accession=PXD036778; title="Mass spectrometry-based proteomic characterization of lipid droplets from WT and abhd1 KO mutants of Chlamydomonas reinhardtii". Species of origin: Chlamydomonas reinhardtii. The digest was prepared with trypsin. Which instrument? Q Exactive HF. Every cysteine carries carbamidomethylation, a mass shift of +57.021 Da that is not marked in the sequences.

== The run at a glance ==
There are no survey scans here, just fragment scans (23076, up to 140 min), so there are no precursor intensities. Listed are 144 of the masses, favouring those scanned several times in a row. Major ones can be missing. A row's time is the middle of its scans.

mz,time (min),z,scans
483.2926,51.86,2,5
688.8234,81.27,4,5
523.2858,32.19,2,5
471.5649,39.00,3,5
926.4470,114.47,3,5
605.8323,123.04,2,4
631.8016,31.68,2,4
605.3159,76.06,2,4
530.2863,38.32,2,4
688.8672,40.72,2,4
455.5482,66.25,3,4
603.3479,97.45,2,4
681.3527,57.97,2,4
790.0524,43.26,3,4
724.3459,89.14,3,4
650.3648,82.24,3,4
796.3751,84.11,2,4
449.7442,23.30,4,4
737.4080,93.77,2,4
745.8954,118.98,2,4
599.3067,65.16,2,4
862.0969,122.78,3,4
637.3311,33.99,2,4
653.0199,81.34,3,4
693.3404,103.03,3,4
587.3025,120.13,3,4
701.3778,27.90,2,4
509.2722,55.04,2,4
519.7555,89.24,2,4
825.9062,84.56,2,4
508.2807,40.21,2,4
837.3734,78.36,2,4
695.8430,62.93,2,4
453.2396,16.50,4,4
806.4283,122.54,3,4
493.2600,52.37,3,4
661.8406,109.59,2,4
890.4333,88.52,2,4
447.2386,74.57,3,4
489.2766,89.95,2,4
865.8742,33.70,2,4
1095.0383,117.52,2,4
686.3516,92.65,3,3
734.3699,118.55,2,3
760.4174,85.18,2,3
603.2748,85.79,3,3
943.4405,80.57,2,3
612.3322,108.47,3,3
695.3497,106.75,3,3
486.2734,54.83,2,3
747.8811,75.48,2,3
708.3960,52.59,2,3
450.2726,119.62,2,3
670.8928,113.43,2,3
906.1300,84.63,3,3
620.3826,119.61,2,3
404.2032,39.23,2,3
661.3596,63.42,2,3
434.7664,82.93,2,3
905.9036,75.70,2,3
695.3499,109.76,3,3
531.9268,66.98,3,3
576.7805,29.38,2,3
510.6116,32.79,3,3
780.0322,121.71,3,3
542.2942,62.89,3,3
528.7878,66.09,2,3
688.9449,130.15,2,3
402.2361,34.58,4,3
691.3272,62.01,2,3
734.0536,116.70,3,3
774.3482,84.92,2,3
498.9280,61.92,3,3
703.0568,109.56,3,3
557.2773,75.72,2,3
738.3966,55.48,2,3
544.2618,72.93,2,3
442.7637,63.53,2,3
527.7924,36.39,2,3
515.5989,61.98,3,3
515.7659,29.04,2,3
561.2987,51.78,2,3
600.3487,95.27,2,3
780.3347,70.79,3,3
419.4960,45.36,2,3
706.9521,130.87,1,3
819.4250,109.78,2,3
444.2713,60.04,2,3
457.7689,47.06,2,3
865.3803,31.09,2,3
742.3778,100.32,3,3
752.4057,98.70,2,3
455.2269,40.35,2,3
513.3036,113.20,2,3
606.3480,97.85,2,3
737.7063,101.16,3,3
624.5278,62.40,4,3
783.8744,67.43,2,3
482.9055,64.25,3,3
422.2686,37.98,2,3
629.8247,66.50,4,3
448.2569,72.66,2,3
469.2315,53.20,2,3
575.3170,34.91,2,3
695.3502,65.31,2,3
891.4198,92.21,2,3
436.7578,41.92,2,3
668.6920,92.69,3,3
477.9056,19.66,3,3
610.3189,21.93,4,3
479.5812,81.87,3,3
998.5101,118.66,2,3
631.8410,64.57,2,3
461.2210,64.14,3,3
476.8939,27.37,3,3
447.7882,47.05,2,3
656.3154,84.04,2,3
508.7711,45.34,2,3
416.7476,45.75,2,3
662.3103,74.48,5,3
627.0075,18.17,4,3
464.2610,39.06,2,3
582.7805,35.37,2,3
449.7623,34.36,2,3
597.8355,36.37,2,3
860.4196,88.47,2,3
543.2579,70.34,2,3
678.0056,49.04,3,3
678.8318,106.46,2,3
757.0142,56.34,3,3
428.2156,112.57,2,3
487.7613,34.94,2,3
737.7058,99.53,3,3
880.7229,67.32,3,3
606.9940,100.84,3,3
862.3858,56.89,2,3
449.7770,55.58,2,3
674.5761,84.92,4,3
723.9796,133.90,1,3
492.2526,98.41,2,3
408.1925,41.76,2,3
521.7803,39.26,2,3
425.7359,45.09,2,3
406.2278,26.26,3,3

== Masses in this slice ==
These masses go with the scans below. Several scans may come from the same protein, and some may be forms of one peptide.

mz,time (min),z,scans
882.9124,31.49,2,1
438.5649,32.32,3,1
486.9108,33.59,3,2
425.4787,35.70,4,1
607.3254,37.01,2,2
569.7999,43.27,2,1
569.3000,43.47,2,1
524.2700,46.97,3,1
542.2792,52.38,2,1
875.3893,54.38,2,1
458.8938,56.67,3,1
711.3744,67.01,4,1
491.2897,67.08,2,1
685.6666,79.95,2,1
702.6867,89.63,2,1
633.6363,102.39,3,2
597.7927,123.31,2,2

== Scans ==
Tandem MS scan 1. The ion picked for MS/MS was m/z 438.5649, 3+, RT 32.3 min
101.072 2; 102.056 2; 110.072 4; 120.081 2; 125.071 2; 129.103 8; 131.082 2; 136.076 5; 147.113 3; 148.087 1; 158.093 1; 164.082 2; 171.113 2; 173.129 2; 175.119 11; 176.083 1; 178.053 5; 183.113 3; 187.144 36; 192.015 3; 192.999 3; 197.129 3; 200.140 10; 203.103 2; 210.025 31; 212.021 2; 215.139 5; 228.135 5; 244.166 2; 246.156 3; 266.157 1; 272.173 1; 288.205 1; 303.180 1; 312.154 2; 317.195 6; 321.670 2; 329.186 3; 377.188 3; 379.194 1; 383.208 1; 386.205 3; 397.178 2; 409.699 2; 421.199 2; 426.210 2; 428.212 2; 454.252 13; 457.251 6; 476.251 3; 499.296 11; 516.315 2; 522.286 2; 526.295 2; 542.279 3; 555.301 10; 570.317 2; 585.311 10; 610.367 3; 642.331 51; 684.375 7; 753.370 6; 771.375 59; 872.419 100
Marked peaks: 175.119 is y1+ +R, 246.156 is y2+ +A, 317.195 is y3+ +A, 454.252 is y4+ +H, 555.301 is y5+ +T, 642.331 is y6+ +S, 321.670 is y6++, 771.375 is y7+ +E, 872.419 is y8+ +T, 215.139 is b2+ +TL, 329.186 is b3+ +N, 158.093 is y1-NH3+, 753.370 is y7-H2O+, 377.188 is y7-H2O++, 197.129 is b2-H2O+, 312.154 is b3-NH3+, 187.144 is a2+, 200.140 is internal LN-CO, 228.135 is internal LN, 102.056 is immonium E, 110.072 is immonium H
Potential peptides:
- TLNLTESTHAAR (99%)

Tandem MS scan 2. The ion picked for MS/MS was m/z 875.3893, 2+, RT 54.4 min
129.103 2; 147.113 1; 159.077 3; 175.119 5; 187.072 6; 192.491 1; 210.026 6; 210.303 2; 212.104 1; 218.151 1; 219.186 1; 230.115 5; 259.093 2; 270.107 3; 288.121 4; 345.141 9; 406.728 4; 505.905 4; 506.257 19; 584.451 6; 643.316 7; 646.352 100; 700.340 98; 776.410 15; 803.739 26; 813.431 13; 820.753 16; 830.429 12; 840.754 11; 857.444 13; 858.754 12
Marked peaks: 147.113 is y1+ +K, 218.151 is y2+ +A, 506.257 is y5+ +SNS, 643.316 is y6+ +H, 700.340 is y7+ +G, 813.431 is y8+ +I, 187.072 is b2+ +DA, 288.121 is b3+ +T, 129.103 is y1-H2O+, 270.107 is b3-H2O+, 159.077 is a2+, 345.141 is internal TQD
Potential peptides:
- DATQDFEEIGHSNSAK isolated at M+1 (99%)

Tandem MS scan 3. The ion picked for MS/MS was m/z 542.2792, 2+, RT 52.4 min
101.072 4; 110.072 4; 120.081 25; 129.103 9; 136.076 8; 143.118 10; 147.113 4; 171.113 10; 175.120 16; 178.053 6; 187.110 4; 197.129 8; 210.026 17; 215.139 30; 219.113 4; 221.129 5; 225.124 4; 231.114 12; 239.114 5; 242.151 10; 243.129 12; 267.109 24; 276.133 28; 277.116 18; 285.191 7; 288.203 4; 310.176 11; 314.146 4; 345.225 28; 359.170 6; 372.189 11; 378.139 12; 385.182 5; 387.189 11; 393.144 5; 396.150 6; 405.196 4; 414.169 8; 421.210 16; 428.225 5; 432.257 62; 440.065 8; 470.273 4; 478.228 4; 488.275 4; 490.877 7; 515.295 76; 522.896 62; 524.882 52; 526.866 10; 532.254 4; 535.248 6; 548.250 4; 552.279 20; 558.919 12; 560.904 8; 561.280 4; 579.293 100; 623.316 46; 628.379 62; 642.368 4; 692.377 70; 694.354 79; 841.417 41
Marked peaks: 147.113 is y1+ +K, 310.176 is y2+ +Y, 552.279 is y4+ +NQ, 623.316 is y5+ +A, 694.354 is y6+ +A, 841.417 is y7+ +F, 421.210 is y7++, 129.103 is y1-H2O+, 535.248 is y4-NH3+, 225.124 is b2-H2O+, 372.189 is b3-H2O+, 215.139 is a2+, 314.146 is internal ANQ, 385.182 is internal AANQ, 101.072 is immonium Q, 120.081 is immonium F, 136.076 is immonium Y
Potential peptides:
- ELFAANQYK (99%)

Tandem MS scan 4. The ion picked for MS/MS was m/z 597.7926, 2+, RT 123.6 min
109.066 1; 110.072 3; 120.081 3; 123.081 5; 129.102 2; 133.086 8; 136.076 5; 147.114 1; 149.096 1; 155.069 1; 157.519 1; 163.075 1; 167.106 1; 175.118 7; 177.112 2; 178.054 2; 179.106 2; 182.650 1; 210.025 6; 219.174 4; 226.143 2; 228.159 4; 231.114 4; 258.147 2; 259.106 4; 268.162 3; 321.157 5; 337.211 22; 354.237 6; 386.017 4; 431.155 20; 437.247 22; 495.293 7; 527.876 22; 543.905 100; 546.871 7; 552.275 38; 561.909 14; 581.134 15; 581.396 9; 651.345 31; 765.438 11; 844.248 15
Marked peaks: none made
Potential peptides: none found

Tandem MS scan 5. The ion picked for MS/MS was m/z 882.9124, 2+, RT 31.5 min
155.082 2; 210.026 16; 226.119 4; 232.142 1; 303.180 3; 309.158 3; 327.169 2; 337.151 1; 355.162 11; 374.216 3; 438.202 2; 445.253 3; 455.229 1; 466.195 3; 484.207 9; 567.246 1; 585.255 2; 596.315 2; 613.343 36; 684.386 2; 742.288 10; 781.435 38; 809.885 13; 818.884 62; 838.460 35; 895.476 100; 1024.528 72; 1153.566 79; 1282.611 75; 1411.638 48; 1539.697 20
Marked peaks: 232.142 is y2+ +GR, 303.180 is y3+ +A, 374.216 is y4+ +A, 445.253 is y5+ +A, 613.343 is y7+ +PA, 684.386 is y8+ +A, 781.435 is y9+ +P, 838.460 is y10+ +G, 895.476 is y11+ +G, 1024.528 is y12+ +E, 1153.566 is y13+ +E, 1282.611 is y14+ +E, 1411.638 is y15+ +E, 1539.697 is y17+ +GA, 818.884 is y18++ +P, 226.119 is b3+ +GAP, 596.315 is y7-NH3+, 809.885 is y18-H2O++, 155.082 is internal PG, 355.162 is internal PGAE, 484.207 is internal PGAEE
Potential peptides:
- GAPGAEEEEGGPAPAAAAGR (99%)

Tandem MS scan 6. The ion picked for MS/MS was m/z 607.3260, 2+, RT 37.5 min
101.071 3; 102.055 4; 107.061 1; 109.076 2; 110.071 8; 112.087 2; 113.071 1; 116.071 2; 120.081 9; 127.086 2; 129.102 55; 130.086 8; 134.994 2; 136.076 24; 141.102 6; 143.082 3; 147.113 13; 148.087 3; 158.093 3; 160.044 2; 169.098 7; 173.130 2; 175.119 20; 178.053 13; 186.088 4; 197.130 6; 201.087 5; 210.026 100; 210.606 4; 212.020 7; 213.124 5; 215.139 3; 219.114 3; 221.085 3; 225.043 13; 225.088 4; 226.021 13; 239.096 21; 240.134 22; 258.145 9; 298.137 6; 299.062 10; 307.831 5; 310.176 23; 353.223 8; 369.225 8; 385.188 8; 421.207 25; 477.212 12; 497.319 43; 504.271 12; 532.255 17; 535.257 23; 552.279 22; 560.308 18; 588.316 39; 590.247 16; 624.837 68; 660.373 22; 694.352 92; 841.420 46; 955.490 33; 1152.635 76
Marked peaks: 147.113 is y1+ +K, 310.176 is y2+ +Y, 552.279 is y4+ +NQ, 694.352 is y6+ +AA, 841.420 is y7+ +F, 258.145 is b2+ +KE, 660.373 is b6+, 129.102 is y1-H2O+, 130.086 is y1-NH3+, 535.257 is y4-NH3+, 240.134 is b2-H2O+, 477.212 is internal ANQY, 101.071 is immonium Q, 102.055 is immonium E, 120.081 is immonium F, 136.076 is immonium Y
Potential peptides:
- KELFAANQYK isolated at M+2 (99%)

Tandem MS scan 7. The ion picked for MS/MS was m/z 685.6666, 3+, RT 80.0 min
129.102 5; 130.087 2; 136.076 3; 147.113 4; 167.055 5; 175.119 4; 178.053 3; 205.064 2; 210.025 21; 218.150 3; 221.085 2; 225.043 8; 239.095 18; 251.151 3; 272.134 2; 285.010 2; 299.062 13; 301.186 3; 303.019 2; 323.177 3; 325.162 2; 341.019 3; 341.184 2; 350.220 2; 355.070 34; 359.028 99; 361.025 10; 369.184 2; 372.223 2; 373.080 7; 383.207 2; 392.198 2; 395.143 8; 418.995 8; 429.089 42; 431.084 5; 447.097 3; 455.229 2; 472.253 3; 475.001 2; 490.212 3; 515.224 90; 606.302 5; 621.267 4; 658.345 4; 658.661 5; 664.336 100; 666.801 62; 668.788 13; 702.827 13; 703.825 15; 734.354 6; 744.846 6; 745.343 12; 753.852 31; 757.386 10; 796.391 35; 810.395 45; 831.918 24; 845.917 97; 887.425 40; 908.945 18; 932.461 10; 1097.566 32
Marked peaks: 147.113 is y1+ +K, 218.150 is y2+ +A, 272.134 is b2+ +RD, 621.267 is b4+ +WY, 734.354 is b5+ +L, 753.852 is b11++, 810.395 is b12++ +L, 845.917 is b13++ +A, 129.102 is y1-H2O+, 130.087 is y1-NH3+, 301.186 is y3-CH4SO+, 372.223 is y4-CH4SO+, 744.846 is b11-H2O++, 745.343 is b11-NH3++, 664.336 is p-CH4SO+++, 136.076 is immonium Y
Potential peptides:
- RDWYLQREEETLAM[+15.9949]AK (65%)

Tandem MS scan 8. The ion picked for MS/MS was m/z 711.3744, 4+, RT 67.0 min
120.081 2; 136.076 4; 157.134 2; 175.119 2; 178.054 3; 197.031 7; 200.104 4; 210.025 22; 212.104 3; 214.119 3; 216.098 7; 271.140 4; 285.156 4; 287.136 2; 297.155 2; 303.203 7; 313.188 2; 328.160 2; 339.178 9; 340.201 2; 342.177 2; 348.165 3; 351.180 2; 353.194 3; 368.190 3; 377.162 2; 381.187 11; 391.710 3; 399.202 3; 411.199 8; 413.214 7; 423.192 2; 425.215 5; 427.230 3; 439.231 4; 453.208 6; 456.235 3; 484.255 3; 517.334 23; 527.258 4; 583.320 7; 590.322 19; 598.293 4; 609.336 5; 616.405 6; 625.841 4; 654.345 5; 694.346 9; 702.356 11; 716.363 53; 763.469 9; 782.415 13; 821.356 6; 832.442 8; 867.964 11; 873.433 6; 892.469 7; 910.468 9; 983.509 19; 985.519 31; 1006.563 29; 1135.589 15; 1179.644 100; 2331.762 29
Marked peaks: 377.162 is y3+ +KDD, 716.363 is y6+ +PNK, 983.509 is y9+ +GPI, 1179.644 is y11+ +PV, 590.322 is y11++, 625.841 is y12++ +A, 313.188 is b3+ +LAQ, 583.320 is b6+ +QAA, 654.345 is b7+ +A, 782.415 is b9+ +AG, 910.468 is b11+ +AG, 892.469 is b11-H2O+, 157.134 is a2+, 200.104 is internal AAG, 214.119 is internal AAA, 271.140 is internal QAA, 285.156 is internal AAAA, 328.160 is internal AQQ, 342.177 is internal QAAA, 399.202 is internal AQQA
Potential peptides:
- LAQQAAAAGAGAQAGAAAAAAPVGPIPNKKDD (90%)

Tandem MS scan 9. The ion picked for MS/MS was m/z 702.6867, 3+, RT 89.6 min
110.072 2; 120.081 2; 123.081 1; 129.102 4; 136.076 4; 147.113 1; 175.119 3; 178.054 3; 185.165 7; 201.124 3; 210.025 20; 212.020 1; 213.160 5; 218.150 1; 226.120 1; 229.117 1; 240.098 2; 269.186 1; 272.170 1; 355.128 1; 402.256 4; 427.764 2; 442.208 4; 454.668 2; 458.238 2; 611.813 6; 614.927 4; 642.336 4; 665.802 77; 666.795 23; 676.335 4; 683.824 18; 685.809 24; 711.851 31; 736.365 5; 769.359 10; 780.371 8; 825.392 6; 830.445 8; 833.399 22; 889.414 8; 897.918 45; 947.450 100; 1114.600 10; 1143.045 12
Marked peaks: 175.119 is y1+ +R, 402.256 is y3+ +RA, 611.813 is y11++, 676.335 is y12++ +E, 711.851 is y13++ +A, 769.359 is y14++ +D, 833.399 is y15++ +Q, 897.918 is y16++ +E, 947.450 is y17++ +V, 213.160 is b2+ +LV, 642.336 is y6-NH3+, 185.165 is a2+, 201.124 is internal SL, 229.117 is internal VE, 136.076 is immonium Y
Potential peptides:
- LVVEQDAEYEASLAADRAR (99%)

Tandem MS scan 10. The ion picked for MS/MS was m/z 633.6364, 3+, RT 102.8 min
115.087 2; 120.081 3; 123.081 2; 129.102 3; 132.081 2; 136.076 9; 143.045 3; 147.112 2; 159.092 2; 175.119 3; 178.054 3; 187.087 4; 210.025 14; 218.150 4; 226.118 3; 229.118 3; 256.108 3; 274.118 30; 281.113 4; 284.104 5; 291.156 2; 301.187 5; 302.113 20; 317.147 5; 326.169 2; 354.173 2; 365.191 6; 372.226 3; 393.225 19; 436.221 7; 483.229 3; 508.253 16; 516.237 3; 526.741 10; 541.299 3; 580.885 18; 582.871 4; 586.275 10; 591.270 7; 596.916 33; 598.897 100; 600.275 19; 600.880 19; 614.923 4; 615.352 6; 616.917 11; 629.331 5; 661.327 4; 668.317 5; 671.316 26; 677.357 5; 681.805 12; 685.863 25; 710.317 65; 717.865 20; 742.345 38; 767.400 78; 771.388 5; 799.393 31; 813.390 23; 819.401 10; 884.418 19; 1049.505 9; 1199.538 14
Marked peaks: 147.112 is y1+ +K, 218.150 is y2+ +A, 365.191 is y3+ +M[+15.9949], 436.221 is y4+ +A, 661.327 is y11++, 717.865 is y12++ +L, 799.393 is y13++ +Y, 302.113 is b2+ +DW, 129.102 is y1-H2O+, 301.187 is y3-CH4SO+, 372.226 is y4-CH4SO+, 685.863 is y12-CH4SO++, 767.400 is y13-CH4SO++, 284.104 is b2-H2O+, 274.118 is a2+, 136.076 is immonium Y, 159.092 is immonium W
Potential peptides:
- DWYLQREEETLAM[+15.9949]AK (99%)
Likely co-fragmented peptide: GDDHAARLESFYGPQAAAYDAFR/4 at m/z 632.79, with 175.119 is y1+, 393.225 is y3+, 508.253 is y4+, 671.316 is y5+, 813.390 is y7+, 1199.538 is b11+

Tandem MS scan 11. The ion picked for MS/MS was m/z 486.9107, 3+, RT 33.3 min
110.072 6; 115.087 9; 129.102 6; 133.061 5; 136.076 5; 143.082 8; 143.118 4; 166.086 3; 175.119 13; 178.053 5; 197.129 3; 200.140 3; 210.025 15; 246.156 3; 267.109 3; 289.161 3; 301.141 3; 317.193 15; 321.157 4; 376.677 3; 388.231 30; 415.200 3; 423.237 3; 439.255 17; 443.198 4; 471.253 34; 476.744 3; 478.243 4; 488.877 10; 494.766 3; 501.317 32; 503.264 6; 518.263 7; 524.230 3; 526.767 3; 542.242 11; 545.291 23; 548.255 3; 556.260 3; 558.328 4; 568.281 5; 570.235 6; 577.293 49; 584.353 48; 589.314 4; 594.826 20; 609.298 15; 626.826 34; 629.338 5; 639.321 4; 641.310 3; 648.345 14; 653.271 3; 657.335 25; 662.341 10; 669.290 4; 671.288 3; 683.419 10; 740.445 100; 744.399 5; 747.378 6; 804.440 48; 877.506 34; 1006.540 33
Marked peaks: 175.119 is y1+ +R, 246.156 is y2+ +A, 317.193 is y3+ +A, 388.231 is y4+ +A, 501.317 is y5+ +L, 648.345 is y6+ +M[+15.9949], 804.440 is y8+ +GV, 471.253 is y9++ +H, 609.298 is y11++ +M[+15.9949]E, 143.082 is b2+ +AA, 584.353 is y6-CH4SO+, 683.419 is y7-CH4SO+, 740.445 is y8-CH4SO+, 877.506 is y9-CH4SO+, 439.255 is y9-CH4SO++, 1006.540 is y10-CH4SO+, 526.767 is y10-H2O++, 577.293 is y11-CH4SO++, 747.378 is b8-CH4SO+, 115.087 is a2+, 110.072 is immonium H
Potential peptides:
- AAVM[+15.9949]EHGVM[+15.9949]LAAAR (99%)

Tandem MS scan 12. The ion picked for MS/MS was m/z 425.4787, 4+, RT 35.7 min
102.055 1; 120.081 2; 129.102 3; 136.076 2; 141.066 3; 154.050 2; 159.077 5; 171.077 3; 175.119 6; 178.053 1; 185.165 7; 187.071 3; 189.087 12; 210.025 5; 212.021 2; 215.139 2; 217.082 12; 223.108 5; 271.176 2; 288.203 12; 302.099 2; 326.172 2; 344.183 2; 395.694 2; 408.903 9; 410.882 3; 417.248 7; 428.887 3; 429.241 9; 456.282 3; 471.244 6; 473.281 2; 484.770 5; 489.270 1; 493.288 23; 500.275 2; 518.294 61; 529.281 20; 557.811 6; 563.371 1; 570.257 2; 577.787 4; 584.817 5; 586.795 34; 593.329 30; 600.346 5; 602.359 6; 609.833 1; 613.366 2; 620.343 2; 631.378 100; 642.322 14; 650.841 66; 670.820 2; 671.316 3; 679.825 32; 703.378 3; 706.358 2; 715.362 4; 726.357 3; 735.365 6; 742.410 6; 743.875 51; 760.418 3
Marked peaks: 563.371 is y4+, 493.288 is y7++ +HRE, 557.811 is y8++ +E, 593.329 is y9++ +A, 650.841 is y10++ +D, 715.362 is y11++ +E, 743.875 is y12++ +G, 529.281 is y13+++ +V, 129.102 is y1-H2O+, 484.770 is y7-NH3++, 584.817 is y9-NH3++, 642.322 is y10-NH3++, 706.358 is y11-H2O++, 735.365 is y12-NH3++, 185.165 is a2+, 302.099 is internal GED, 102.055 is immonium E, 120.081 is immonium F
Potential peptides:
- LVGEDAEHRELFRK (99%)

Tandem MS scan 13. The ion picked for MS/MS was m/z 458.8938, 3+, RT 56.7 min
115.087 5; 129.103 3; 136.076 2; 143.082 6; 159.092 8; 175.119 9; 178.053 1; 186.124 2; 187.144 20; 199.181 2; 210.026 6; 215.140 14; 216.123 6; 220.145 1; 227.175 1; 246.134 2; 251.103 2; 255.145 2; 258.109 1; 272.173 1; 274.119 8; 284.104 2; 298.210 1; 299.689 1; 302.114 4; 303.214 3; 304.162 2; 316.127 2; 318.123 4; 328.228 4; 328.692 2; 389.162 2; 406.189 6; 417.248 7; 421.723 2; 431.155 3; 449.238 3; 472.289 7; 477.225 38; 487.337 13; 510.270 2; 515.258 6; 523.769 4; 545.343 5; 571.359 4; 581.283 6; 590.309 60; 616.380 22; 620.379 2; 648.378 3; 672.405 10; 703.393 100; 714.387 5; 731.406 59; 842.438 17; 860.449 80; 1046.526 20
Marked peaks: 175.119 is y1+ +R, 303.214 is y2+ +K, 487.337 is y4+ +AL, 616.380 is y5+ +E, 731.406 is y6+ +D, 860.449 is y7+ +E, 1046.526 is y8+ +W, 523.769 is y8++, 581.283 is y9++ +D, 143.082 is b2+ +AA, 299.689 is y5-H2O++, 714.387 is y6-NH3+, 842.438 is y7-H2O+, 421.723 is y7-H2O++, 515.258 is y8-NH3++, 115.087 is a2+, 186.124 is a3+, 258.109 is internal AAD, 274.119 is internal DW-CO, 302.114 is internal DW, 431.155 is internal DWE, 159.092 is immonium W
Potential peptides:
- AAADWEDEALKR (99%)

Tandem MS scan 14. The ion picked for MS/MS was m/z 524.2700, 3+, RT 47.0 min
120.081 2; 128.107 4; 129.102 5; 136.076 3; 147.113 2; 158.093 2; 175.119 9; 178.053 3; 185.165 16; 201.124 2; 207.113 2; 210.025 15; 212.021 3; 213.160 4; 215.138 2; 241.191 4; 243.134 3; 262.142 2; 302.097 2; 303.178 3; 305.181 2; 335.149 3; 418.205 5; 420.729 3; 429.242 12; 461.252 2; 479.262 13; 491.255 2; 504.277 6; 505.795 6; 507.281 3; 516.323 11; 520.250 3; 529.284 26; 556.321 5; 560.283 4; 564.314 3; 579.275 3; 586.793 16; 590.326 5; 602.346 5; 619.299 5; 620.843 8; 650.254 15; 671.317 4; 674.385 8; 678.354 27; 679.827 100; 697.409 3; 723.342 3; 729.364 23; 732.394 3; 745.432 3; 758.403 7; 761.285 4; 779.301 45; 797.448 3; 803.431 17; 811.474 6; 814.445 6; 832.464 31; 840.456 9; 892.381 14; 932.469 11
Against scan 12, the neutral mass is about 128.10 Da lighter. Moved by the same mass, divided by the ion's charge: that scan's y7++ to 429.242 (y6++ here), y9++ to 529.284 (y8++ here), y10++ to 586.793 (y9++ here), y12++ to 679.827 (y11++ here).
Marked peaks: 175.119 is y1+ +R, 564.314 is y4+ +ELF, 429.242 is y6++ +HR, 529.284 is y8++ +AE, 586.793 is y9++ +D, 679.827 is y11++ +GE, 729.364 is y12++ +V, 213.160 is b2+ +LV, 158.093 is y1-NH3+, 840.456 is y6-NH3+, 420.729 is y6-NH3++, 671.317 is y11-NH3++, 185.165 is a2+, 302.097 is internal GED, 120.081 is immonium F
Potential peptides:
- LVGEDAEHRELFR (99%)

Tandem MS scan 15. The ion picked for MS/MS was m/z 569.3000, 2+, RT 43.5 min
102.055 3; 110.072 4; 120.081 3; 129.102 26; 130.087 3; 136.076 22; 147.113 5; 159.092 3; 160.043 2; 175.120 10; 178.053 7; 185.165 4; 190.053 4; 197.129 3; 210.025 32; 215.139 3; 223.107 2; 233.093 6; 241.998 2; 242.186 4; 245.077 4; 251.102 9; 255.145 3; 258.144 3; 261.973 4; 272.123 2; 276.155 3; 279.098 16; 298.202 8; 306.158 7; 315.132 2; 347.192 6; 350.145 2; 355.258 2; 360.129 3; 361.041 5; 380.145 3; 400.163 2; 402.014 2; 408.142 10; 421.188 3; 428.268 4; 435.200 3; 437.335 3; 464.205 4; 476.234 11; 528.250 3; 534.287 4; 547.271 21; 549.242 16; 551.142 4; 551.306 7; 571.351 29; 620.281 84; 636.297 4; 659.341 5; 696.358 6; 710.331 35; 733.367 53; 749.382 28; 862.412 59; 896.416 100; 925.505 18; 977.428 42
Marked peaks: 147.113 is y1+ +K, 276.155 is y2+ +E, 347.192 is y3+ +A, 476.234 is y4+ +E, 547.271 is y5+ +A, 710.331 is y6+ +Y, 896.416 is y7+ +W, 242.186 is b2+ +LK, 428.268 is b3+ +W, 129.102 is y1-H2O+, 130.087 is y1-NH3+, 258.144 is y2-H2O+, 272.123 is internal AEA, 421.188 is internal WYA, 102.055 is immonium E, 136.076 is immonium Y, 159.092 is immonium W
Potential peptides:
- LKWYAEAEK (99%)

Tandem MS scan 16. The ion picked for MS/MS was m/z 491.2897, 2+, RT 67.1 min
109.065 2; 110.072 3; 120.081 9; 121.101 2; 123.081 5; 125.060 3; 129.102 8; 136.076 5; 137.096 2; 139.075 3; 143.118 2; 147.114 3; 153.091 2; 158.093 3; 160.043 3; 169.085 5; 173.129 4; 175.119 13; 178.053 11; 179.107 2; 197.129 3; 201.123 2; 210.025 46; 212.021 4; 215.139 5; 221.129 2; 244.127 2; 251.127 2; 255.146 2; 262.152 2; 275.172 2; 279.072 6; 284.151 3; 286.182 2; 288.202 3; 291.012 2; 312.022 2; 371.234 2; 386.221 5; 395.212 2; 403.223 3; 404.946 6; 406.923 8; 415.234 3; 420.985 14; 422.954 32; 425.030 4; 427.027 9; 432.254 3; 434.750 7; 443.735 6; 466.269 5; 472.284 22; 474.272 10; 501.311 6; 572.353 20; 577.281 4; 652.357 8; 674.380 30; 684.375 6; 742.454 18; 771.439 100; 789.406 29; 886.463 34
Marked peaks: 175.119 is y1+ +R, 288.202 is y2+ +L, 474.272 is y4+ +GE, 674.380 is y6+ +SI, 771.439 is y7+ +P, 386.221 is y7++, 434.750 is y8++ +P, 158.093 is y1-NH3+
Potential peptides:
- LPPSIGELR (99%)

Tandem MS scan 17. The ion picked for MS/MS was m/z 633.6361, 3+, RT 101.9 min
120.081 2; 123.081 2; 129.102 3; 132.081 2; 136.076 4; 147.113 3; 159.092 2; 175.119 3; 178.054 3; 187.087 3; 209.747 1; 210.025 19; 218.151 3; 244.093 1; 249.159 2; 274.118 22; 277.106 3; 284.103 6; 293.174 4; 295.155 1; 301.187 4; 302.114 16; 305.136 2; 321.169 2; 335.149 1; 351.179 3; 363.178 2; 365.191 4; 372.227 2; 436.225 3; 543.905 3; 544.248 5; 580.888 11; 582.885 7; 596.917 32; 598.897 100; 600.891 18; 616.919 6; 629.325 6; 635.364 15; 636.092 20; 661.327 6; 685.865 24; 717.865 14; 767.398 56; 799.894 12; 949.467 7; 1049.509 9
The same precursor as scan 10. The peaks in common include scan 10's b2+, y1+, y2+, y4+, y11++ and y12++.
Marked peaks: 147.113 is y1+ +K, 218.151 is y2+ +A, 436.225 is y4+ +AM[+15.9949], 661.327 is y11++, 717.865 is y12++ +L, 302.114 is b2+ +DW, 129.102 is y1-H2O+, 301.187 is y3-CH4SO+, 372.227 is y4-CH4SO+, 629.325 is y11-CH4SO++, 685.865 is y12-CH4SO++, 284.103 is b2-H2O+, 274.118 is a2+, 136.076 is immonium Y, 159.092 is immonium W
Potential peptides:
- DWYLQREEETLAM[+15.9949]AK (99%)

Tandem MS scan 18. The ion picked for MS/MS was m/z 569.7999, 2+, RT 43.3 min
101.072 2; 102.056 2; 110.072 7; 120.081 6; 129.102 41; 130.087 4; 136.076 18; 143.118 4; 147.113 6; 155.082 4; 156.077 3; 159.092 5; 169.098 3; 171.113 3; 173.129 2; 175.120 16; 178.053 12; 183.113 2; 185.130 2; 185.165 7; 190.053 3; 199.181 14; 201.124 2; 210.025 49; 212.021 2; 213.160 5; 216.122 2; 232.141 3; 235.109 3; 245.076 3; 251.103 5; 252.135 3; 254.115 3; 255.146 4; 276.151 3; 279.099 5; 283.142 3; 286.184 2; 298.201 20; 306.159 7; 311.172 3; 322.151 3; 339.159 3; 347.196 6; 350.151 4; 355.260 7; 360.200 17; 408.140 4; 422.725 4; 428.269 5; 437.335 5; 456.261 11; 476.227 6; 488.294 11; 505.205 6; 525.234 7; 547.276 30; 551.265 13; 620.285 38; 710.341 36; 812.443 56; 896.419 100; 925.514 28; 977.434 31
Marked peaks: 147.113 is y1+ +K, 276.151 is y2+ +E, 347.196 is y3+ +A, 547.276 is y5+ +AE, 710.341 is y6+ +Y, 896.419 is y7+ +W, 428.269 is b3+ +LKW, 129.102 is y1-H2O+, 130.087 is y1-NH3+, 422.725 is b7-H2O++, 102.056 is immonium E, 136.076 is immonium Y, 159.092 is immonium W
Potential peptides:
- LKWYAEAEK isolated at M+1 (99%)

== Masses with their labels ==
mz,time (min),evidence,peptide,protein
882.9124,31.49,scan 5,GAPGAEEEEGGPAPAAAAGR,Disease resistance R13L4/SHOC-2-like LRR domain-containing protein (A0A2K3DUZ3)
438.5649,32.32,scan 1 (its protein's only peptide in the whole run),TLNLTESTHAAR,Uncharacterized protein (A0A2K3DIV1) (rests on one peptide)
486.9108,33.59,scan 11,AAVM[+15.9949]EHGVM[+15.9949]LAAAR,UBX domain-containing protein (A0A2K3DZI1)
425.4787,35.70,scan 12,LVGEDAEHRELFRK,ABC transporter domain-containing protein (A0A2K3CWL4)
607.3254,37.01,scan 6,KELFAANQYK isolated at M+2,Mitochondrial NADH:ubiquinone oxidoreductase 10 kDa subunit (Q6QAY2)
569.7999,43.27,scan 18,LKWYAEAEK isolated at M+1,"Chlorophyll a-b binding protein, chloroplastic (Q8S567)"
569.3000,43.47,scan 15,LKWYAEAEK,"Chlorophyll a-b binding protein, chloroplastic (Q8S567)"
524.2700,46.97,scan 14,LVGEDAEHRELFR,ABC transporter domain-containing protein (A0A2K3CWL4)
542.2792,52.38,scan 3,ELFAANQYK,Mitochondrial NADH:ubiquinone oxidoreductase 10 kDa subunit (Q6QAY2)
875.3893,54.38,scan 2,DATQDFEEIGHSNSAK isolated at M+1,Uncharacterized protein (A8J8L3)
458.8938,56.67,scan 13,AAADWEDEALKR,Mitochondrial NADH:ubiquinone oxidoreductase 10 kDa subunit (Q6QAY2)
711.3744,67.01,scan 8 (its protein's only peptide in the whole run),LAQQAAAAGAGAQAGAAAAAAPVGPIPNKKDD,Endoplasmic reticulum transmembrane protein (A8I3S5) (rests on one peptide)
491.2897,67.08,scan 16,LPPSIGELR,Disease resistance R13L4/SHOC-2-like LRR domain-containing protein (A0A2K3DUZ3)
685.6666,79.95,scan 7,RDWYLQREEETLAM[+15.9949]AK (uncertain),"Mitochondrial NADH:ubiquinone oxidoreductase 7.5 kDa subunit (Q6QIV4), if the peptide is right"
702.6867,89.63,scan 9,LVVEQDAEYEASLAADRAR,UBX domain-containing protein (A0A2K3DZI1)
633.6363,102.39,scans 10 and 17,DWYLQREEETLAM[+15.9949]AK,Mitochondrial NADH:ubiquinone oxidoreductase 7.5 kDa subunit (Q6QIV4)
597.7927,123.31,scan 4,not assigned,-

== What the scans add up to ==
- Scans 3, 6 and 13: 3 peptides of Mitochondrial NADH:ubiquinone oxidoreductase 10 kDa subunit (CHLRE_13g571150v5, Q6QAY2). These scans cover residues 49-60 and 77-86 of its 86 residues.
- Scans 5 and 16: 2 peptides of Disease resistance R13L4/SHOC-2-like LRR domain-containing protein (CHLRE_04g231614v5, A0A2K3DUZ3). These scans cover residues 304-312 and 457-476 of its 568 residues.
- Scans 9 and 11: 2 peptides of UBX domain-containing protein (CHLRE_03g200100v5, A0A2K3DZI1). These scans cover residues 330-343 and 355-373 of its 517 residues.
- Scans 12 and 14: 2 peptides of ABC transporter domain-containing protein (CHLRE_15g637761v5, A0A2K3CWL4). These scans cover residues 439-452 of its 786 residues.